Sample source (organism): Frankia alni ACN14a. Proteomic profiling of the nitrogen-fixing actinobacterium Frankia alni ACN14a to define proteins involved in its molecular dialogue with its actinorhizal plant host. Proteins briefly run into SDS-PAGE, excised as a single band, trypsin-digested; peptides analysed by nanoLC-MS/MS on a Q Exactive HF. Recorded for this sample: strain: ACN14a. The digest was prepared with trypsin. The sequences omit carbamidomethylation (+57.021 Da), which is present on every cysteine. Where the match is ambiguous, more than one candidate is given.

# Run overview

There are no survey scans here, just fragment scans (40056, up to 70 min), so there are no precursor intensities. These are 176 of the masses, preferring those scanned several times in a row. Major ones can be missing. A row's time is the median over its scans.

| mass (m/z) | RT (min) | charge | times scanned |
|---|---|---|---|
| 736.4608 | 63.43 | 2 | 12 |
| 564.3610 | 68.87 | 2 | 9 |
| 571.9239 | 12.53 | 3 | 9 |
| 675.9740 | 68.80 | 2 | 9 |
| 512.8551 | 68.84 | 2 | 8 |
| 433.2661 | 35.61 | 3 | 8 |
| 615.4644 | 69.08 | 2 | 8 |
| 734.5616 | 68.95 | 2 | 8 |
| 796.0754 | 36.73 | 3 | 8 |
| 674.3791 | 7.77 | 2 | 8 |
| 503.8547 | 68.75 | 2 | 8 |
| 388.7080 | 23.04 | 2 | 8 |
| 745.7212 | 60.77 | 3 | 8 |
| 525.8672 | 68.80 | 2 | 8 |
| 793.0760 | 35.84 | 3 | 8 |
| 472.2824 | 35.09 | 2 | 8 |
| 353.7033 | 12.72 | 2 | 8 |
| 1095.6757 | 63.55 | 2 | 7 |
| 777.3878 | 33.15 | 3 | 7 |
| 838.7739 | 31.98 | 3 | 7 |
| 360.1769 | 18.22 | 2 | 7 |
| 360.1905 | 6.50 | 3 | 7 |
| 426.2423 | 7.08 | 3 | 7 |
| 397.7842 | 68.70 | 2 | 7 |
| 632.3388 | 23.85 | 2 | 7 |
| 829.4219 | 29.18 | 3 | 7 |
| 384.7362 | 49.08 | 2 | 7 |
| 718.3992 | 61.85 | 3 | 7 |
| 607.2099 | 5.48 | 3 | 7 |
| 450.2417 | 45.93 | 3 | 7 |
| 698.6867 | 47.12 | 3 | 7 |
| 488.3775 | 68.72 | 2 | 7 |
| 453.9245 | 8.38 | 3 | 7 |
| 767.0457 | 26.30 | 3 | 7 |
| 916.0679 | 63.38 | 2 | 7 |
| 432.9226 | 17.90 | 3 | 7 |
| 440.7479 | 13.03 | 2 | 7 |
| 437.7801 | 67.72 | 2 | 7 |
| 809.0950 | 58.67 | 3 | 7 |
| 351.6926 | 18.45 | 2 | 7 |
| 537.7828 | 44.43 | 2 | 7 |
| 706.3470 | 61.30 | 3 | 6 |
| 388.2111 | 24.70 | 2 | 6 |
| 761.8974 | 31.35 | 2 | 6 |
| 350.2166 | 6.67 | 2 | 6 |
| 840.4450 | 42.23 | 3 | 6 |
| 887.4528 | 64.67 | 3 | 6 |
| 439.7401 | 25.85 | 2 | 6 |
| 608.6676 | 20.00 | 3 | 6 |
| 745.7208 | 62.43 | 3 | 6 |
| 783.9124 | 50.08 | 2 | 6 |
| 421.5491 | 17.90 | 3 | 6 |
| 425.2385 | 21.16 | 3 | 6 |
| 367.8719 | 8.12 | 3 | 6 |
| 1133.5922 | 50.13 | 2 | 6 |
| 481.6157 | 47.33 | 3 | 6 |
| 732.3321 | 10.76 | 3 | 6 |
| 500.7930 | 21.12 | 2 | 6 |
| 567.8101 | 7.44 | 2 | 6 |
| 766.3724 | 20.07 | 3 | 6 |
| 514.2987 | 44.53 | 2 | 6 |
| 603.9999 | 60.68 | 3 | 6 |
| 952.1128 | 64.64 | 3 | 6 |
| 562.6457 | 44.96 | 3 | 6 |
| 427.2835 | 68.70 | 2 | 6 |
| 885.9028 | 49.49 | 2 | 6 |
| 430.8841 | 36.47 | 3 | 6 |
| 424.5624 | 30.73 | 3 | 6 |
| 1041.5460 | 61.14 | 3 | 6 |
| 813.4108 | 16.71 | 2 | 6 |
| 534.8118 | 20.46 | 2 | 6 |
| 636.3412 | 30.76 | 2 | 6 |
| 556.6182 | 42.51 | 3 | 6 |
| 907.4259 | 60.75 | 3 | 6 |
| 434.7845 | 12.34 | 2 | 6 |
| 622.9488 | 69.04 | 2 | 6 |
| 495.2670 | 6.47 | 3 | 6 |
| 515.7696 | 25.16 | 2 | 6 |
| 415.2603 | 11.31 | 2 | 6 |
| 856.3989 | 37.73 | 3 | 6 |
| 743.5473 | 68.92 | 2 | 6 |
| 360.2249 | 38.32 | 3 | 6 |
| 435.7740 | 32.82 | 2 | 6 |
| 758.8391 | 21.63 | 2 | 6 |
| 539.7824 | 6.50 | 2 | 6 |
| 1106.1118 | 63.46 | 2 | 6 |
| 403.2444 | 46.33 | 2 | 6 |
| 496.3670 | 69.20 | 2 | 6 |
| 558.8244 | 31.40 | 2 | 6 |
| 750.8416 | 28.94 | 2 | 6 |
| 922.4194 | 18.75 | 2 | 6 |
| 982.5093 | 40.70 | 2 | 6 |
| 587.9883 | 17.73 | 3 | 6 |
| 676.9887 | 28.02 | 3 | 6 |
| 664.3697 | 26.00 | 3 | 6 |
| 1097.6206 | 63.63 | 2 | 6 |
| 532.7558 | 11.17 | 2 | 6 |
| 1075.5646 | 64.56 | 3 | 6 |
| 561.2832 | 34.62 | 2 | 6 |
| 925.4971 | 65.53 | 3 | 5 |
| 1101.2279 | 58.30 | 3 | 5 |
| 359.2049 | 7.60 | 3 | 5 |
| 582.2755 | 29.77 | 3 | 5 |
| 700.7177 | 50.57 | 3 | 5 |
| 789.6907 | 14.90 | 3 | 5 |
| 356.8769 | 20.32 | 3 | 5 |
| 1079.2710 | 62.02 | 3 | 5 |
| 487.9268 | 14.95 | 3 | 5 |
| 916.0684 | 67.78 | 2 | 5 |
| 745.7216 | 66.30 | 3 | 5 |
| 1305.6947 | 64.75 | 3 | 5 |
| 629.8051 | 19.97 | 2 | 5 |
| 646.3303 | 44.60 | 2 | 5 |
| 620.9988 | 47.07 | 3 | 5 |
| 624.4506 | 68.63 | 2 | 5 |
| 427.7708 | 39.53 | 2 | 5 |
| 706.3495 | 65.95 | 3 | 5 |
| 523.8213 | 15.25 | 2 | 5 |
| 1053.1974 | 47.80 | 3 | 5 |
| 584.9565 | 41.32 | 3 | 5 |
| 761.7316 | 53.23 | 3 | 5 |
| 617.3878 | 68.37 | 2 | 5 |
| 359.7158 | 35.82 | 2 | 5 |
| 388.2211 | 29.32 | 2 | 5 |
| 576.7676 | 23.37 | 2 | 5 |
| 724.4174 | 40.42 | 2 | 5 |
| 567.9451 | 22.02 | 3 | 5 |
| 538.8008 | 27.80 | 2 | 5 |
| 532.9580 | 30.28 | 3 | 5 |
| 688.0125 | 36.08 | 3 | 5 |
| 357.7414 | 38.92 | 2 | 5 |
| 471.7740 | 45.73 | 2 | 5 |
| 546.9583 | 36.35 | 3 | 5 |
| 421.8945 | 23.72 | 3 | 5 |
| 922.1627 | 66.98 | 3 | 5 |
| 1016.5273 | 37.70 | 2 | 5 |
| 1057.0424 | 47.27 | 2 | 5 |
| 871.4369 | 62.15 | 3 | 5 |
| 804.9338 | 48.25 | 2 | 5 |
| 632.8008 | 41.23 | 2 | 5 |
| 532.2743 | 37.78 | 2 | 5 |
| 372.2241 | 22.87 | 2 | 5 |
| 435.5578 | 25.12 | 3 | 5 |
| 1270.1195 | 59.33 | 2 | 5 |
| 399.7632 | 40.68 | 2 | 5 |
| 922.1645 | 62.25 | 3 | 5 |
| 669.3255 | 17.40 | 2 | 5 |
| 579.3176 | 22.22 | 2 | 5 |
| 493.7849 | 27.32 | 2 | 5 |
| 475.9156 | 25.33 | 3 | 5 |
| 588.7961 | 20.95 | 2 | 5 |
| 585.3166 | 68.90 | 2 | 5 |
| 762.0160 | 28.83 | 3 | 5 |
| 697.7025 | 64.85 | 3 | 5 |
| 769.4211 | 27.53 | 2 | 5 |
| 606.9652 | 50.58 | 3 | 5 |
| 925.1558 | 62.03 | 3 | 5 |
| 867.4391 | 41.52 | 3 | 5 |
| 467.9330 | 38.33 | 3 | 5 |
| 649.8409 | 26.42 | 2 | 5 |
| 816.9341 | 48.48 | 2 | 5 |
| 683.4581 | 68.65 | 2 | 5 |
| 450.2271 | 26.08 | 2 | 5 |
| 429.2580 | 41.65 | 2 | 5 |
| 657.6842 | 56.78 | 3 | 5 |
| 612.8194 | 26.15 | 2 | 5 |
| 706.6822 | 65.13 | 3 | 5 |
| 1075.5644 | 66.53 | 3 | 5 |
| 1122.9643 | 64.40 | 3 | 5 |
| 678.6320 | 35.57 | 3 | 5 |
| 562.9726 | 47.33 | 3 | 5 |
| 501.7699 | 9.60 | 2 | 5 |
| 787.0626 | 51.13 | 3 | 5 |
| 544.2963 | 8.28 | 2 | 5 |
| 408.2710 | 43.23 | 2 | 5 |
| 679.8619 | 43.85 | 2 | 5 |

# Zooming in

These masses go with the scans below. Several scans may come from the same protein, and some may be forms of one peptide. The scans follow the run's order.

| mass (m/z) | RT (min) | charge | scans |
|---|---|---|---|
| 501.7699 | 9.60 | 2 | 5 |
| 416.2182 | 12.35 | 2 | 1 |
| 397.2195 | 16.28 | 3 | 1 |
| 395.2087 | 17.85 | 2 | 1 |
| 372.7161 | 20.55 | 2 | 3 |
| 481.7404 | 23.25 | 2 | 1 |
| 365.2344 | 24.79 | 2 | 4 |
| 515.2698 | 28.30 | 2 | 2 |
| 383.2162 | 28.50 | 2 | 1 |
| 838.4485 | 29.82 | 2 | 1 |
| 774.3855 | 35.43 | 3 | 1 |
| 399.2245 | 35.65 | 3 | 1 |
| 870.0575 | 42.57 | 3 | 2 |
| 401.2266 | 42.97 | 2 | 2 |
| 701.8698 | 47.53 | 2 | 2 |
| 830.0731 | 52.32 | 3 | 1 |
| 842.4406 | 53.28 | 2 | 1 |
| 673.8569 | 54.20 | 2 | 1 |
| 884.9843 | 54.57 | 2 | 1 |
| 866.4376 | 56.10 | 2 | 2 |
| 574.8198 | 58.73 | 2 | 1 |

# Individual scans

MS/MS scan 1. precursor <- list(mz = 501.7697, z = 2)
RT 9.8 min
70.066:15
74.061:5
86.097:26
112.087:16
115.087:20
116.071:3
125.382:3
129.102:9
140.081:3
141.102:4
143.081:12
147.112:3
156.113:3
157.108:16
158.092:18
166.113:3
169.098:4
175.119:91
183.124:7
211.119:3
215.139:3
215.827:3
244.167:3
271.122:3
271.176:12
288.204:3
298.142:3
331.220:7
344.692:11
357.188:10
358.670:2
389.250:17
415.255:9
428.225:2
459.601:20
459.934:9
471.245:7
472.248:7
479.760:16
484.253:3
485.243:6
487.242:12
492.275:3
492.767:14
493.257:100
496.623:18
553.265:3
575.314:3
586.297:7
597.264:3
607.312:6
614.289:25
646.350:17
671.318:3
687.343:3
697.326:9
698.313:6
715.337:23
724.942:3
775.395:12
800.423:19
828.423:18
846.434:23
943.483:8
Annotation: 175.12 y1, 288.20 y2, 389.25 y3, 575.31 y5, 646.35 y6, 775.40 y7, 846.43 y8, 357.19 b3, 428.23 b4, 485.24 b5, 614.29 b6, 715.34 b7, 828.42 b8, 157.11 y1-H2O, 158.09 y1-NH3, 271.18 y2-NH3, 211.12 b2-NH3, 597.26 b6-NH3, 697.33 b7-H2O, 698.31 b7-NH3, 586.30 a6, 687.34 a7, 800.42 a8, 492.77 parent-H2O^2+, 493.26 parent-NH3^2+, 215.14 internal TL, 74.06 imm. T, 86.10 imm. L/I, 112.09 imm. R-NH3
Call: RAEAGETLR (confident, 99%)

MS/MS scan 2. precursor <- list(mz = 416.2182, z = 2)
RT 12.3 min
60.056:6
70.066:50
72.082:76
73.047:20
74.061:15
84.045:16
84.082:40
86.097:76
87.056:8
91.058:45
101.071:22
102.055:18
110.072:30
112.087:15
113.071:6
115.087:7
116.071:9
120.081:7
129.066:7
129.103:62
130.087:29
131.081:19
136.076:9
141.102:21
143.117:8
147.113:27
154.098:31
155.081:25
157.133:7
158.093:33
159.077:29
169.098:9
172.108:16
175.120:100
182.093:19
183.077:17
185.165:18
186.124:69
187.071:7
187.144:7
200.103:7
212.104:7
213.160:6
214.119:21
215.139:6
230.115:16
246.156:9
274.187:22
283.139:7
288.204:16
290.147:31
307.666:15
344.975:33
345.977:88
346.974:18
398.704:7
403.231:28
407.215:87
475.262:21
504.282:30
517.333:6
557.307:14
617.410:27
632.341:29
Annotation: 175.12 y1, 290.15 y2, 403.23 y3, 504.28 y4, 632.34 y6, 200.10 b2, 158.09 y1-NH3, 557.31 y5-H2O, 307.67 y6-H2O^2+, 182.09 b2-H2O, 183.08 b2-NH3, 101.07 a1, 172.11 a2, 407.22 parent-H2O^2+, 212.10 internal GAT-H2O, 230.12 internal GAT, 74.06 imm. T, 84.05 imm. Q-NH3, 86.10 imm. L/I, 112.09 imm. R-NH3
Call: QAGATLDR (confident, 99%)

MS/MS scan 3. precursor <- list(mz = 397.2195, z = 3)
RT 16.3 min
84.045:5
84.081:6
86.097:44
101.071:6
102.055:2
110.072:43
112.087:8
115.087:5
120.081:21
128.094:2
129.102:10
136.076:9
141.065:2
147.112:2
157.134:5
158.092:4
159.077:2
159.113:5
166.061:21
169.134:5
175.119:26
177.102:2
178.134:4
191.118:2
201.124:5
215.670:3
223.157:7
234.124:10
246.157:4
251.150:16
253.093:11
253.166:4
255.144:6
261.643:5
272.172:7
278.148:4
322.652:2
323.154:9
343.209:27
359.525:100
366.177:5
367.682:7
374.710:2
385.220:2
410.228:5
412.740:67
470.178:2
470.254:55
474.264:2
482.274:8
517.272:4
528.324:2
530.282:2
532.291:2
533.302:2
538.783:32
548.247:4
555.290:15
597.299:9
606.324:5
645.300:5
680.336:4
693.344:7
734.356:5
Annotation: 175.12 y1, 272.17 y2, 343.21 y3, 555.29 y5, 278.15 y5^2+, 412.74 y7^2+, 470.25 y8^2+, 538.78 y9^2+, 359.53 y9^3+, 251.15 b2, 366.18 b3, 158.09 y1-NH3, 255.14 y2-NH3, 223.16 a2, 253.09 internal HD, 385.22 internal DLR, 482.27 internal DLRP, 86.10 imm. L/I, 110.07 imm. H, 112.09 imm. R-NH3
Call: IHDLRPDAPR (confident, 99%)

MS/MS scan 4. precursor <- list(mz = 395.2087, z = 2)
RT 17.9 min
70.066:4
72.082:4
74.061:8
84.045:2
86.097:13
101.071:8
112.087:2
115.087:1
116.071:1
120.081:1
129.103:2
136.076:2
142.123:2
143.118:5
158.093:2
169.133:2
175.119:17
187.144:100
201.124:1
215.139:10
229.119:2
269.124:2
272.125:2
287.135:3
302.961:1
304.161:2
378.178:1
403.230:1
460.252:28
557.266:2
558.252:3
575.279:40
Annotation: 175.12 y1, 304.16 y2, 403.23 y3, 460.25 y4, 575.28 y5, 215.14 b2, 158.09 y1-NH3, 287.14 y2-NH3, 557.27 y5-H2O, 558.25 y5-NH3, 74.06 a1, 187.14 a2, 201.12 internal LD-CO, 229.12 internal LD, 272.13 internal DGV, 72.08 imm. V, 84.05 imm. E-H2O, 86.10 imm. L/I, 112.09 imm. R-NH3
Call: TLDGVER (confident, 99%)

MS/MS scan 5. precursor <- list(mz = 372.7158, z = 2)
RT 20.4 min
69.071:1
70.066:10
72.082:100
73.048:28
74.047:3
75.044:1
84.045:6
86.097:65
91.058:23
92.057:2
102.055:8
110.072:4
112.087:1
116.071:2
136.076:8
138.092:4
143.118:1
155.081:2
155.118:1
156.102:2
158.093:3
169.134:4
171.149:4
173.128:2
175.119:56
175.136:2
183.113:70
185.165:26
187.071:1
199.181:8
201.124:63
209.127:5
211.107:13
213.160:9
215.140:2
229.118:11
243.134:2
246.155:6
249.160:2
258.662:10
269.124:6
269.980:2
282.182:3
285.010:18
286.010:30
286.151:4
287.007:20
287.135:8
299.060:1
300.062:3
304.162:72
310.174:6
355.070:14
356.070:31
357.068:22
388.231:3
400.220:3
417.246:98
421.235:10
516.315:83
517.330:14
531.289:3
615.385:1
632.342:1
Annotation: -
Call: unassigned

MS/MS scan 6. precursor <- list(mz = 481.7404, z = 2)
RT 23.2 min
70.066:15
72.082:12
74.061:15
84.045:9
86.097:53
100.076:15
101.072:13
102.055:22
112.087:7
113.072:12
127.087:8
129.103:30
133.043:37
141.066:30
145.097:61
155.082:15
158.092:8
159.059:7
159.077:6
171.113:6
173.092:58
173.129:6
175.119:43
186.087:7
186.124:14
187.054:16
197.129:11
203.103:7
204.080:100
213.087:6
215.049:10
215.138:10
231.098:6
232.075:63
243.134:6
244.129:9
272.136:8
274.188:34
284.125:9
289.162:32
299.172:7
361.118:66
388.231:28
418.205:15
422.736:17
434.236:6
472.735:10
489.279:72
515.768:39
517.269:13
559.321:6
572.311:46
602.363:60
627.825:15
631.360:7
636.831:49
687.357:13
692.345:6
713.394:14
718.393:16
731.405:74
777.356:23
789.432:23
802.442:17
Annotation: 175.12 y1, 289.16 y3, 388.23 y4, 489.28 y5, 602.36 y6, 731.41 y7, 802.44 y8, 232.08 b2, 361.12 b3, 158.09 y1-NH3, 272.14 y3-NH3, 713.39 y7-H2O, 133.04 a1, 204.08 a2, 472.74 parent-H2O^2+, 197.13 internal LT-H2O, 215.14 internal LT, 243.13 internal EL, 72.08 imm. V, 74.06 imm. T, 84.05 imm. E-H2O, 86.10 imm. L/I, 102.06 imm. E, 112.09 imm. R-NH3
Call: CAELTVGGR (confident, 99%)

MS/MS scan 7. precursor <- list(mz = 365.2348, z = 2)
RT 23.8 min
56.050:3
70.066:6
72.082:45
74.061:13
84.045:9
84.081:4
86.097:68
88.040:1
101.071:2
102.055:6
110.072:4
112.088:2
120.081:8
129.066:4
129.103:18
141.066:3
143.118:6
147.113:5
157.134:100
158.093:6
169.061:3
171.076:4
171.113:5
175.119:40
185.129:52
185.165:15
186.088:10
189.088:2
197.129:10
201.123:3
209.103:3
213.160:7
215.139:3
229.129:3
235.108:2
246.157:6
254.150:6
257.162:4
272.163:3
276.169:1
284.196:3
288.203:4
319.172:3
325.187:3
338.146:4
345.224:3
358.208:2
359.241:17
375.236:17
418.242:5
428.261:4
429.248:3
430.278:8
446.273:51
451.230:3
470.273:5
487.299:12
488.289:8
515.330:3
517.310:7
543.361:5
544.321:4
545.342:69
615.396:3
Annotation: 175.12 y1, 375.24 y3, 446.27 y4, 545.34 y5, 185.13 b2, 284.20 b3, 158.09 y1-NH3, 257.16 y2-NH3, 358.21 y3-NH3, 428.26 y4-H2O, 429.25 y4-NH3, 157.13 a2, 143.12 internal VA-CO, 171.11 internal VA, 185.17 internal LV-CO, 201.12 internal TV, 213.16 internal LV, 254.15 internal VAT-H2O, 272.16 internal VAT, 72.08 imm. V, 74.06 imm. T, 86.10 imm. L/I, 112.09 imm. R-NH3
Call: ALVATVR (possible, 60%)

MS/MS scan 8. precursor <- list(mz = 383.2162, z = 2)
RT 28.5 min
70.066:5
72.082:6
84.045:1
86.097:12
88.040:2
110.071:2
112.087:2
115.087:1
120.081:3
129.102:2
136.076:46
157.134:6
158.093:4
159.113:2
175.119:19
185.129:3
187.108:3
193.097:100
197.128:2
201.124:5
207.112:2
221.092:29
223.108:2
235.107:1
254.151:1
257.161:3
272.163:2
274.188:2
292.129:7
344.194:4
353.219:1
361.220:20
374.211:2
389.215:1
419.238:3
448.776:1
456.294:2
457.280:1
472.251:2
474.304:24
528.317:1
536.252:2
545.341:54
Annotation: 175.12 y1, 274.19 y2, 361.22 y3, 474.30 y4, 545.34 y5, 221.09 b2, 292.13 b3, 158.09 y1-NH3, 257.16 y2-NH3, 344.19 y3-NH3, 456.29 y4-H2O, 457.28 y4-NH3, 528.32 y5-NH3, 193.10 a2, 374.21 parent-H2O^2+, 157.13 internal AL-CO, 159.11 internal SV-CO, 185.13 internal AL, 187.11 internal SV, 201.12 internal LS, 207.11 internal YA-CO, 235.11 internal YA, 254.15 internal ALS-H2O, 272.16 internal ALS, 72.08 imm. V, 86.10 imm. L/I, 112.09 imm. R-NH3, 136.08 imm. Y
Call: GYALSVR (confident, 99%)

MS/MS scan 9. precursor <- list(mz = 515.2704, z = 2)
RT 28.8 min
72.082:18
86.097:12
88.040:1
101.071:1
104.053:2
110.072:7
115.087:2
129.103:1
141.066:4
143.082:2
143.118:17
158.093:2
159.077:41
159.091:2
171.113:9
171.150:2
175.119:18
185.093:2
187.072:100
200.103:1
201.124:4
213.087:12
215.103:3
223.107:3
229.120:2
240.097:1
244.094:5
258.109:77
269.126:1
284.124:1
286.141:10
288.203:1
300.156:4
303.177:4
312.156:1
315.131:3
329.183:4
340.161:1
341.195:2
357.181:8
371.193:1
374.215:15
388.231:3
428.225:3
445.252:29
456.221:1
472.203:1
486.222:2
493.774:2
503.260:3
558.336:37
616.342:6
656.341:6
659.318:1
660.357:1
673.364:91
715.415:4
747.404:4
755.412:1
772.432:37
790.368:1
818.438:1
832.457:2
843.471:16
Annotation: 175.12 y1, 303.18 y2, 374.22 y3, 445.25 y4, 558.34 y5, 673.36 y6, 772.43 y7, 843.47 y8, 187.07 b2, 258.11 b3, 357.18 b4, 472.20 b5, 158.09 y1-NH3, 428.23 y4-NH3, 656.34 y6-NH3, 755.41 y7-NH3, 240.10 b3-H2O, 88.04 a1, 159.08 a2, 329.18 a4, 115.09 internal AA-CO, 143.08 internal AA, 143.12 internal AV-CO, 171.11 internal AV, 200.10 internal AQ, 201.12 internal DL-CO, 215.10 internal VD, 229.12 internal DL, 286.14 internal AVD, 300.16 internal DLA, 371.19 internal DLAA, 72.08 imm. V, 86.10 imm. L/I, 101.07 imm. Q
Call: DAAVDLAAQR (confident, 99%)

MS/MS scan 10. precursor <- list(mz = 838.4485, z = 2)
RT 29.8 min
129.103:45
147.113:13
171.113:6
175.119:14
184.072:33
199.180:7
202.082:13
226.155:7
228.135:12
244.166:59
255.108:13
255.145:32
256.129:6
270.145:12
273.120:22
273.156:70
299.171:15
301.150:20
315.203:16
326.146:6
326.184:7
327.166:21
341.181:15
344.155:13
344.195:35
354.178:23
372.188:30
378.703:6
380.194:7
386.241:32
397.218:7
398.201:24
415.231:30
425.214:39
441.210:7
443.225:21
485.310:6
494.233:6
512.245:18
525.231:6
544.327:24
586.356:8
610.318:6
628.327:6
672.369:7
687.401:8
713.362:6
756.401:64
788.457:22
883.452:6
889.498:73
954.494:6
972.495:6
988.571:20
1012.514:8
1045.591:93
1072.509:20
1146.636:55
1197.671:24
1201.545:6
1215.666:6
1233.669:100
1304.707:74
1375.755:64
Annotation: 147.11 y1, 244.17 y2, 315.20 y3, 386.24 y4, 485.31 y5, 586.36 y6, 687.40 y7, 788.46 y8, 889.50 y9, 988.57 y10, 1045.59 y11, 1146.64 y12, 1233.67 y13, 1304.71 y14, 1375.76 y15, 202.08 b3, 301.15 b4, 372.19 b5, 443.23 b6, 129.10 y1-H2O, 226.16 y2-H2O, 1215.67 y13-H2O, 184.07 b3-H2O, 354.18 b5-H2O, 425.21 b6-H2O, 512.25 b7-H2O, 273.16 a4, 344.20 a5, 415.23 a6, 171.11 internal VA, 228.14 internal GVA, 299.17 internal GVAA
Call: GSGVAASTGVTTTTVAAPK (confident, 99%)

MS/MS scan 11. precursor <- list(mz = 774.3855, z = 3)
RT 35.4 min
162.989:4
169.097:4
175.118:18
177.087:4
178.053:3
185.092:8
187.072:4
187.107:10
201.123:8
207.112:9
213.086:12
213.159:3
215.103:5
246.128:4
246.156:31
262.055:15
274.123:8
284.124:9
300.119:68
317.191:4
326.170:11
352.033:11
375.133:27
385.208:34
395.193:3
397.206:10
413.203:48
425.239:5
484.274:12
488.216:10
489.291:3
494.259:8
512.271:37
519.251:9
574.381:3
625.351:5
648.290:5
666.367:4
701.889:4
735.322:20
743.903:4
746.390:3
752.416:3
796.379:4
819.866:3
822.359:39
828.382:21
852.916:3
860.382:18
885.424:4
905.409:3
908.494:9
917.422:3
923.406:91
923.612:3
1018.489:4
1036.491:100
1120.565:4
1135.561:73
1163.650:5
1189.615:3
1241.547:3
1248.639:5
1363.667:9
Annotation: -
Call: none found

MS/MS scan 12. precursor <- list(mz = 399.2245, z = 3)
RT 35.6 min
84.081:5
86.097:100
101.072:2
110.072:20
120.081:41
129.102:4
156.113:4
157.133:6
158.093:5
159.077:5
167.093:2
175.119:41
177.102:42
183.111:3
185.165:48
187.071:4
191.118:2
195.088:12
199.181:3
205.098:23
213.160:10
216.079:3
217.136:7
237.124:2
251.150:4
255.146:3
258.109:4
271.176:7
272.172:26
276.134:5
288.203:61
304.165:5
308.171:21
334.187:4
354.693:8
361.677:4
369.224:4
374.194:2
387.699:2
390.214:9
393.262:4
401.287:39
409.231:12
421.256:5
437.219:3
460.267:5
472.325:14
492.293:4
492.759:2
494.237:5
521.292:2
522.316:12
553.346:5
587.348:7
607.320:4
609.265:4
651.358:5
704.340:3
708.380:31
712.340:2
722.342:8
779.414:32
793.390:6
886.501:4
Annotation: 175.12 y1, 272.17 y2, 409.23 y3, 522.32 y4, 651.36 y5, 708.38 y6, 354.69 y6^2+, 779.41 y7, 390.21 y7^2+, 213.16 b2, 158.09 y1-NH3, 255.15 y2-NH3, 185.17 a2, 159.08 internal GE-CO, 177.10 internal GF-CO, 187.07 internal GE, 205.10 internal GF, 251.15 internal LH, 258.11 internal AGE, 276.13 internal GFA, 304.17 internal VGF, 86.10 imm. L/I, 110.07 imm. H, 120.08 imm. F
Call: LVGFAGELHPR (confident, 99%)
Likely co-fragmented peptide: LGHLADDAILR [z=3] - 288.20 y2, 308.17 b3, 401.29 y3, 421.26 b4, 472.33 y4, 492.29 b5, 587.35 y5, 607.32 b6, 793.39 b8, 886.50 y8

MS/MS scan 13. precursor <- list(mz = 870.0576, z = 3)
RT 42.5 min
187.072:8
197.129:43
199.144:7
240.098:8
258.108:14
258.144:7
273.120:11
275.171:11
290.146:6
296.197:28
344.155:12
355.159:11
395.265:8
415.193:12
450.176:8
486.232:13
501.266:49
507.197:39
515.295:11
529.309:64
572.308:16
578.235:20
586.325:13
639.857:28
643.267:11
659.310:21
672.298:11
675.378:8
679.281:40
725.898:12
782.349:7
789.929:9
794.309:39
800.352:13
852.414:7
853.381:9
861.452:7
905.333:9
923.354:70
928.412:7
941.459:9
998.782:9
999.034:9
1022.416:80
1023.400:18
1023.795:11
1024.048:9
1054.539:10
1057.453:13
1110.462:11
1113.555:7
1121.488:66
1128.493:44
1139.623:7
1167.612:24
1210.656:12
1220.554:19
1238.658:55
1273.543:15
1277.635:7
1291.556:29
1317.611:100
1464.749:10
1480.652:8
Annotation: 290.15 y2, 450.18 y3, 507.20 y4, 578.24 y5, 679.28 y6, 794.31 y7, 923.35 y8, 1022.42 y9, 1121.49 y10, 1220.55 y11, 1317.61 y12, 659.31 y12^2+, 273.12 b3, 344.16 b4, 415.19 b5, 486.23 b6, 672.30 b8, 800.35 b10, 928.41 b12, 1057.45 b13, 1128.49 b14, 1291.56 b15, 905.33 y8-H2O, 782.35 b10-H2O, 853.38 b11-H2O, 1273.54 b15-H2O, 187.07 internal GE, 197.13 internal PV, 199.14 internal VV, 240.10 internal AGE-H2O, 258.11 internal AGE, 296.20 internal PVV, 395.27 internal PVVV
Call: SGQAAAGEGAAGEAYPVVVEDTAGCDR (confident, 99%)

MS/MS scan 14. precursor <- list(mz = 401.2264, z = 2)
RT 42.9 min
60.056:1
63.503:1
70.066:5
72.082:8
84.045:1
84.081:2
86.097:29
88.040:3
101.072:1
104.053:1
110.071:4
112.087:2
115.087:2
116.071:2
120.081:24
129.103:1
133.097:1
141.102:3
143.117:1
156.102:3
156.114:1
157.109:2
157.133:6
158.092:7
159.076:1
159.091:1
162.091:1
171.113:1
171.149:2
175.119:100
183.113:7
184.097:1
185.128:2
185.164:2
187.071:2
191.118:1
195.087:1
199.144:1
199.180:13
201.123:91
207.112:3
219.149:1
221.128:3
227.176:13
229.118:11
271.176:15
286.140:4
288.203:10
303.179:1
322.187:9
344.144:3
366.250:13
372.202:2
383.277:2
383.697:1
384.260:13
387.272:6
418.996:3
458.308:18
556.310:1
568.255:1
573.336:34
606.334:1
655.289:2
Annotation: 175.12 y1, 288.20 y2, 387.27 y3, 458.31 y4, 573.34 y5, 229.12 b2, 344.14 b3, 157.11 y1-H2O, 158.09 y1-NH3, 271.18 y2-NH3, 556.31 y5-NH3, 88.04 a1, 201.12 a2, 143.12 internal AV-CO, 159.08 internal DA-CO, 171.11 internal AV, 187.07 internal DA, 286.14 internal DAV, 72.08 imm. V, 86.10 imm. L/I, 112.09 imm. R-NH3
Call: DLDAVLR (likely, 75%)

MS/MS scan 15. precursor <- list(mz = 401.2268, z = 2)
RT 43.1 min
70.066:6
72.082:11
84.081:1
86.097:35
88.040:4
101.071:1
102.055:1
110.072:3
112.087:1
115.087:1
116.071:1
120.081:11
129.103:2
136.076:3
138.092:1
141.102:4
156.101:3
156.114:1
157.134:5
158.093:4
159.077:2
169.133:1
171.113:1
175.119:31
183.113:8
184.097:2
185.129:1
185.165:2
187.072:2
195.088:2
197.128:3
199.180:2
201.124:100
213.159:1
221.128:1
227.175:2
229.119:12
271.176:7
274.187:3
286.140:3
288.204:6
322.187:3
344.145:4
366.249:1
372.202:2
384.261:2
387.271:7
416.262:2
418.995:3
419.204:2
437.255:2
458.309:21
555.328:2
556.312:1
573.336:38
Annotation: 175.12 y1, 288.20 y2, 387.27 y3, 458.31 y4, 573.34 y5, 229.12 b2, 344.15 b3, 158.09 y1-NH3, 271.18 y2-NH3, 555.33 y5-H2O, 556.31 y5-NH3, 88.04 a1, 201.12 a2, 159.08 internal DA-CO, 171.11 internal AV, 185.17 internal VL-CO, 187.07 internal DA, 213.16 internal VL, 286.14 internal DAV, 72.08 imm. V, 86.10 imm. L/I, 112.09 imm. R-NH3
Call: DLDAVLR (likely, 75%)

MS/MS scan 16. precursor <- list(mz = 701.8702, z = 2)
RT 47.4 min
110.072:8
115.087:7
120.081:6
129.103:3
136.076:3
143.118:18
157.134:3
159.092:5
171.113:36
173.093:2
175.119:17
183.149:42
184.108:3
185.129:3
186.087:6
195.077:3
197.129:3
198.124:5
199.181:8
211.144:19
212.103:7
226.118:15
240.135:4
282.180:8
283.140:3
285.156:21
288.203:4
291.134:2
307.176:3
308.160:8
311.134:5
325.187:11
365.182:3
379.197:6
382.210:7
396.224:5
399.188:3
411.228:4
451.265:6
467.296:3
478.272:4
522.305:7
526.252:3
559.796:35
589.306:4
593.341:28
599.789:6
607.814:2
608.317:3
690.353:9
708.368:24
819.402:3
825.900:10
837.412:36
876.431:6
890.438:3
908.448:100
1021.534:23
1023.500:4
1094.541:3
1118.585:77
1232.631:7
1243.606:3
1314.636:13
Annotation: 175.12 y1, 288.20 y2, 451.27 y3, 522.31 y4, 593.34 y5, 708.37 y6, 837.41 y7, 908.45 y8, 1021.53 y9, 1118.59 y10, 559.80 y10^2+, 1232.63 y11, 171.11 b2, 285.16 b3, 382.21 b4, 690.35 y6-H2O, 819.40 y7-H2O, 890.44 y8-H2O, 607.81 y11-H2O^2+, 365.18 b4-NH3, 143.12 a2, 157.13 internal IA-CO, 183.15 internal PI-CO, 184.11 internal NP-CO, 185.13 internal IA, 186.09 internal AN, 211.14 internal PI, 212.10 internal NP, 282.18 internal PIA, 283.14 internal ANP, 325.19 internal NPI, 396.22 internal ANPI, 526.25 internal PIAED, 136.08 imm. Y, 608.32 y11-H2O^2+ M+1
Call: VANPIAEDAAYLR (confident, 99%)

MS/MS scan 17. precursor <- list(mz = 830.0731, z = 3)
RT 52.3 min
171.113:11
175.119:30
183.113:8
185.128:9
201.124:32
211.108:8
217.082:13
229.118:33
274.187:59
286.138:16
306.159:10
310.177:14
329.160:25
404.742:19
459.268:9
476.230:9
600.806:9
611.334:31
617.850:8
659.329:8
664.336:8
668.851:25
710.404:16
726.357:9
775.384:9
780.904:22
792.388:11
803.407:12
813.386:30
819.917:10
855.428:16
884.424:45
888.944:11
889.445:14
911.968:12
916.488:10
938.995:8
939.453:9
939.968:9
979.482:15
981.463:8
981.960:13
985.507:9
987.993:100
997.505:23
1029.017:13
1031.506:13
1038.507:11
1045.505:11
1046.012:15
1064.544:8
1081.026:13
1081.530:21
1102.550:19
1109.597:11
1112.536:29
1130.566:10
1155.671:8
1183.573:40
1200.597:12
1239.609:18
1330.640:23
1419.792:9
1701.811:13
Annotation: 175.12 y1, 459.27 y5, 803.41 y9, 916.49 y10, 1031.51 y11, 1102.55 y12, 1239.61 y13, 819.92 y17^2+, 855.43 y18^2+, 911.97 y19^2+, 985.51 y20^2+, 1029.02 y21^2+, 1064.54 y22^2+, 217.08 b2, 775.38 y16-H2O^2+
Call: TDSGASFIAAQSLHADLSAADAAAAR (confident, 99%)

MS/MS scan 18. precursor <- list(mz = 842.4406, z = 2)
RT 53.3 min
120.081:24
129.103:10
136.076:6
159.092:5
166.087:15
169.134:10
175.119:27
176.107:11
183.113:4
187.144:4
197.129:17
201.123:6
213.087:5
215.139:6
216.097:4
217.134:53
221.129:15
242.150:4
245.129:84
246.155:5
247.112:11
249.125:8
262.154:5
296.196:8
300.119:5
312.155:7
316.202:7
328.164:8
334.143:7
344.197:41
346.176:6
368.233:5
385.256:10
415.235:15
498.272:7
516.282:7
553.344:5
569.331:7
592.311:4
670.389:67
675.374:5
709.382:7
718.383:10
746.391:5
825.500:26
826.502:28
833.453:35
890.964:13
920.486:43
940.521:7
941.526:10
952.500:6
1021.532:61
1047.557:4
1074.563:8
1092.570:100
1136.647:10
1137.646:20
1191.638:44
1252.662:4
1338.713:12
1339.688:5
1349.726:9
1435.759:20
Annotation: 175.12 y1, 385.26 y3, 670.39 y6, 833.45 y7, 920.49 y8, 1021.53 y9, 1092.57 y10, 1191.64 y11, 1338.71 y12, 1435.76 y13, 718.38 y13^2+, 249.13 b2, 346.18 b3, 592.31 b5, 368.23 y3-NH3, 1074.56 y10-H2O, 709.38 y13-H2O^2+, 328.16 b3-H2O, 746.39 b7-H2O, 221.13 a2, 217.13 internal PF-CO, 245.13 internal PF, 344.20 internal PFV, 415.24 internal PFVA, 516.28 internal PFVAT, 120.08 imm. F, 136.08 imm. Y
Call: FTPFVATSYPSTPLR (confident, 99%)
Likely co-fragmented peptide: VM[Oxidation]SPDPVDPAALAGLGR [z=2] - 247.11 b2, 334.14 b3, 825.50 y9, 940.52 y10, 1136.65 y12

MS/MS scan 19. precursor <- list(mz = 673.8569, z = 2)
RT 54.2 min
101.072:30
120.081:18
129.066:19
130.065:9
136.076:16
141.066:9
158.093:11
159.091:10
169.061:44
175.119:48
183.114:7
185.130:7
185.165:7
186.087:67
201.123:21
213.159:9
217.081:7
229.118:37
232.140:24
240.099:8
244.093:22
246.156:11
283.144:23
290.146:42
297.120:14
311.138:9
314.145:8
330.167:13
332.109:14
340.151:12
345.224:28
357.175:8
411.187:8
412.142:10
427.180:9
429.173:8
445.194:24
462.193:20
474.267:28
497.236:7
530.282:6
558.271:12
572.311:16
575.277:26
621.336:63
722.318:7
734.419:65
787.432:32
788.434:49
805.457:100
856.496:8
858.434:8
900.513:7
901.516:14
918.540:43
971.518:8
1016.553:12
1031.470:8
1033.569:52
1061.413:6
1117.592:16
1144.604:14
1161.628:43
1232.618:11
Annotation: 175.12 y1, 232.14 y2, 345.22 y3, 474.27 y4, 621.34 y5, 734.42 y6, 805.46 y7, 918.54 y8, 1033.57 y9, 1161.63 y10, 186.09 b2, 314.15 b3, 429.17 b4, 788.43 y7-NH3, 901.52 y8-NH3, 1144.60 y10-NH3, 572.31 y10-H2O^2+, 169.06 b2-NH3, 297.12 b3-NH3, 412.14 b4-NH3, 158.09 a2, 185.13 internal LA, 201.12 internal DL-CO, 229.12 internal DL, 244.09 internal QD, 357.18 internal QDL, 101.07 imm. Q, 120.08 imm. F
Call: GQQDLALFEIGR (confident, 99%)

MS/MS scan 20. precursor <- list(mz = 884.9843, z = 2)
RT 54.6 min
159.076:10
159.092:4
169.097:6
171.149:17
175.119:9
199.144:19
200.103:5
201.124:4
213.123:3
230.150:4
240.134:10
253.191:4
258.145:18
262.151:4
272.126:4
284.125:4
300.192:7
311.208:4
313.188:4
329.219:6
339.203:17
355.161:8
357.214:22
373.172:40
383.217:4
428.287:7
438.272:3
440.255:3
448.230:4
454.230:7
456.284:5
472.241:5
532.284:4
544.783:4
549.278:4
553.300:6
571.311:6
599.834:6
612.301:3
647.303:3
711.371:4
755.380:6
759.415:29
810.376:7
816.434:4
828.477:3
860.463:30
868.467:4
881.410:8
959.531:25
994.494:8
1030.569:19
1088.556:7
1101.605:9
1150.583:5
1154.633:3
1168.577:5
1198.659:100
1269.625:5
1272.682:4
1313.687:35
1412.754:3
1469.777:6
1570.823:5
Annotation: 175.12 y1, 262.15 y2, 448.23 y3, 549.28 y4, 759.42 y6, 860.46 y7, 959.53 y8, 1030.57 y9, 1101.61 y10, 1198.66 y11, 599.83 y11^2+, 1313.69 y12, 1412.75 y13, 1469.78 y14, 1570.82 y15, 199.14 b2, 300.19 b3, 357.21 b4, 456.28 b5, 571.31 b6, 339.20 b4-H2O, 438.27 b5-H2O, 553.30 b6-H2O, 171.15 a2, 329.22 a4, 428.29 a5, 159.08 internal TG, 169.10 internal PA, 201.12 internal VT, 240.13 internal PAA, 258.15 internal VTG, 272.13 internal GVD, 284.13 internal DPA, 355.16 internal DPAA, 373.17 internal TGVD, 159.09 imm. W
Call: VVTGVDPAAVTPLTWSR (confident, 99%)
Likely co-fragmented peptide: RIPYQVAMELALTGDQLSAVDAHR [z=3] - 383.22 y3, 755.38 y7, 828.48 b7, 868.47 y8, 1088.56 b9, 1168.58 y11, 1269.63 y12, 1272.68 b11

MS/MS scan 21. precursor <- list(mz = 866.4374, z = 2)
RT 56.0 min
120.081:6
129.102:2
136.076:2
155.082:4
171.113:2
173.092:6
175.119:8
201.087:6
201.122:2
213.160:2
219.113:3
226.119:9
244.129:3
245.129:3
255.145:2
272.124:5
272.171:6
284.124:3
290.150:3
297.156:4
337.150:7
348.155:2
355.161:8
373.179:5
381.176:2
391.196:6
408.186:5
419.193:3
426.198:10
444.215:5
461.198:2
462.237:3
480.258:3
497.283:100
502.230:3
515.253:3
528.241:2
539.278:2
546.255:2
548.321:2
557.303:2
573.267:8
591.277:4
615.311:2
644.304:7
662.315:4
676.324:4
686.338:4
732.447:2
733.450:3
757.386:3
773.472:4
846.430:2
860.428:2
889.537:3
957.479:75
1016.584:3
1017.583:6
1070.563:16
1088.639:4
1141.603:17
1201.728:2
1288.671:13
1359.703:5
Annotation: 175.12 y1, 272.17 y2, 497.28 y5, 860.43 y8, 957.48 y9, 1070.56 y10, 1141.60 y11, 1288.67 y12, 1359.70 y13, 201.09 b2, 272.12 b3, 591.28 b6, 662.32 b7, 255.15 y2-NH3, 480.26 y5-NH3, 355.16 b4-H2O, 426.20 b5-H2O, 573.27 b6-H2O, 644.30 b7-H2O, 757.39 b8-H2O, 173.09 a2, 244.13 a3, 155.08 internal PG, 219.11 internal AF, 226.12 internal PGA, 245.13 internal PF, 290.15 internal AFA, 391.20 internal ATAF, 120.08 imm. F
Call: EAATAFALPFTDPGAPR (confident, 99%)

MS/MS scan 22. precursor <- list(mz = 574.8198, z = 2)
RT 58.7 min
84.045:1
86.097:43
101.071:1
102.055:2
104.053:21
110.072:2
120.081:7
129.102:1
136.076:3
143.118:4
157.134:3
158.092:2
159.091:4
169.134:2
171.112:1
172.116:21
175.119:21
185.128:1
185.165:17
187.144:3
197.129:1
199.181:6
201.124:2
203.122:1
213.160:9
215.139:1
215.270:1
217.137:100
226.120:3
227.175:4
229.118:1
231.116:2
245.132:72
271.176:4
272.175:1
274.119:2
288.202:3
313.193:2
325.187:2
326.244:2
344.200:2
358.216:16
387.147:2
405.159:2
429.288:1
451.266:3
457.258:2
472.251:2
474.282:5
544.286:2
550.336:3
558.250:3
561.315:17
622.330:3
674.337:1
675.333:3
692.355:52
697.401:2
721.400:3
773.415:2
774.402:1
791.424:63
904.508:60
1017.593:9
Annotation: 175.12 y1, 288.20 y2, 474.28 y3, 561.32 y4, 692.36 y5, 791.42 y6, 904.51 y7, 1017.59 y8, 245.13 b2, 358.22 b3, 158.09 y1-NH3, 271.18 y2-NH3, 457.26 y3-NH3, 544.29 y4-NH3, 675.33 y5-NH3, 773.42 y6-H2O, 774.40 y6-NH3, 217.14 a2, 185.17 internal IV-CO, 199.18 internal LI-CO, 203.12 internal VM-CO, 213.16 internal IV, 227.18 internal LI, 231.12 internal VM, 274.12 internal SW, 326.24 internal LIV, 344.20 internal IVM, 387.15 internal MSW-H2O, 405.16 internal MSW, 86.10 imm. L/I, 104.05 imm. M, 159.09 imm. W
Call: MLIVMSWLR (confident, 99%)

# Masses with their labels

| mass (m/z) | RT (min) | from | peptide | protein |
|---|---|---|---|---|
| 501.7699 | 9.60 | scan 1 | RAEAGETLR | pheT |
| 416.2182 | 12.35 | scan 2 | QAGATLDR | murG |
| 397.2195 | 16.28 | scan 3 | IHDLRPDAPR | Chitooligosaccharide deacetylase (Nodulation protein B homolog) (Partial match) (Q0RG37) |
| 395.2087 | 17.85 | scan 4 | TLDGVER | pheT |
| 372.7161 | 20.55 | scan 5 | unknown | - |
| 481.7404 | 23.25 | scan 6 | CAELTVGGR | pheT |
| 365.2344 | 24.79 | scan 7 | ALVATVR (uncertain) | Short-chain dehydrogenase/reductase (Q0RK39), if the peptide is right |
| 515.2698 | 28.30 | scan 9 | DAAVDLAAQR | pheT |
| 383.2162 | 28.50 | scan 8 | GYALSVR | pheT |
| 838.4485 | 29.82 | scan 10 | GSGVAASTGVTTTTVAAPK | Chitooligosaccharide deacetylase (Nodulation protein B homolog) (Partial match) (Q0RG37) |
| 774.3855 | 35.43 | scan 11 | unknown | - |
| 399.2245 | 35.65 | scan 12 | LVGFAGELHPR | pheT |
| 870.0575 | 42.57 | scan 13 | SGQAAAGEGAAGEAYPVVVEDTAGCDR | pheT |
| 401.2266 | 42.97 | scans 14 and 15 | DLDAVLR (uncertain) | - |
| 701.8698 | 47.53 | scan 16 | VANPIAEDAAYLR | pheT |
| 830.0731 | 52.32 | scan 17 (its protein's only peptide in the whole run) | TDSGASFIAAQSLHADLSAADAAAAR | Secreted protein (Q0RIY1) (rests on one peptide) |
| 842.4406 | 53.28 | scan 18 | FTPFVATSYPSTPLR | murG |
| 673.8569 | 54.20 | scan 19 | GQQDLALFEIGR | pheT |
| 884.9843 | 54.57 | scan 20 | VVTGVDPAAVTPLTWSR | pheT |
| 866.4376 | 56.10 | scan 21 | EAATAFALPFTDPGAPR | pheT |
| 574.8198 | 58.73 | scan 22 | MLIVMSWLR | pheT |

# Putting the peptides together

- Scans 1, 4, 6, 8, 9, 12, 13, 16, 19, 20, 21 and 22: 12 peptides of Phenylalanine--tRNA ligase beta subunit (pheT, Q0RFA4). These scans cover residues 27-35, 200-206, 211-254, 259-275, 319-334, 585-597, 615-626, 721-740 and 855-864 of its 871 residues.
- Scans 2 and 18: 2 peptides of UDP-N-acetylglucosamine--N-acetylmuramyl-(pentapeptide) pyrophosphoryl-undecaprenol N-acetylglucosamine transferase (murG, Q0RNP1). These scans cover residues 85-92 and 139-153 of its 376 residues.
- Scans 3 and 10: 2 peptides of Chitooligosaccharide deacetylase (Nodulation protein B homolog) (Partial match) (FRAAL4911, Q0RG37). These scans cover residues 39-57 and 63-72 of its 255 residues.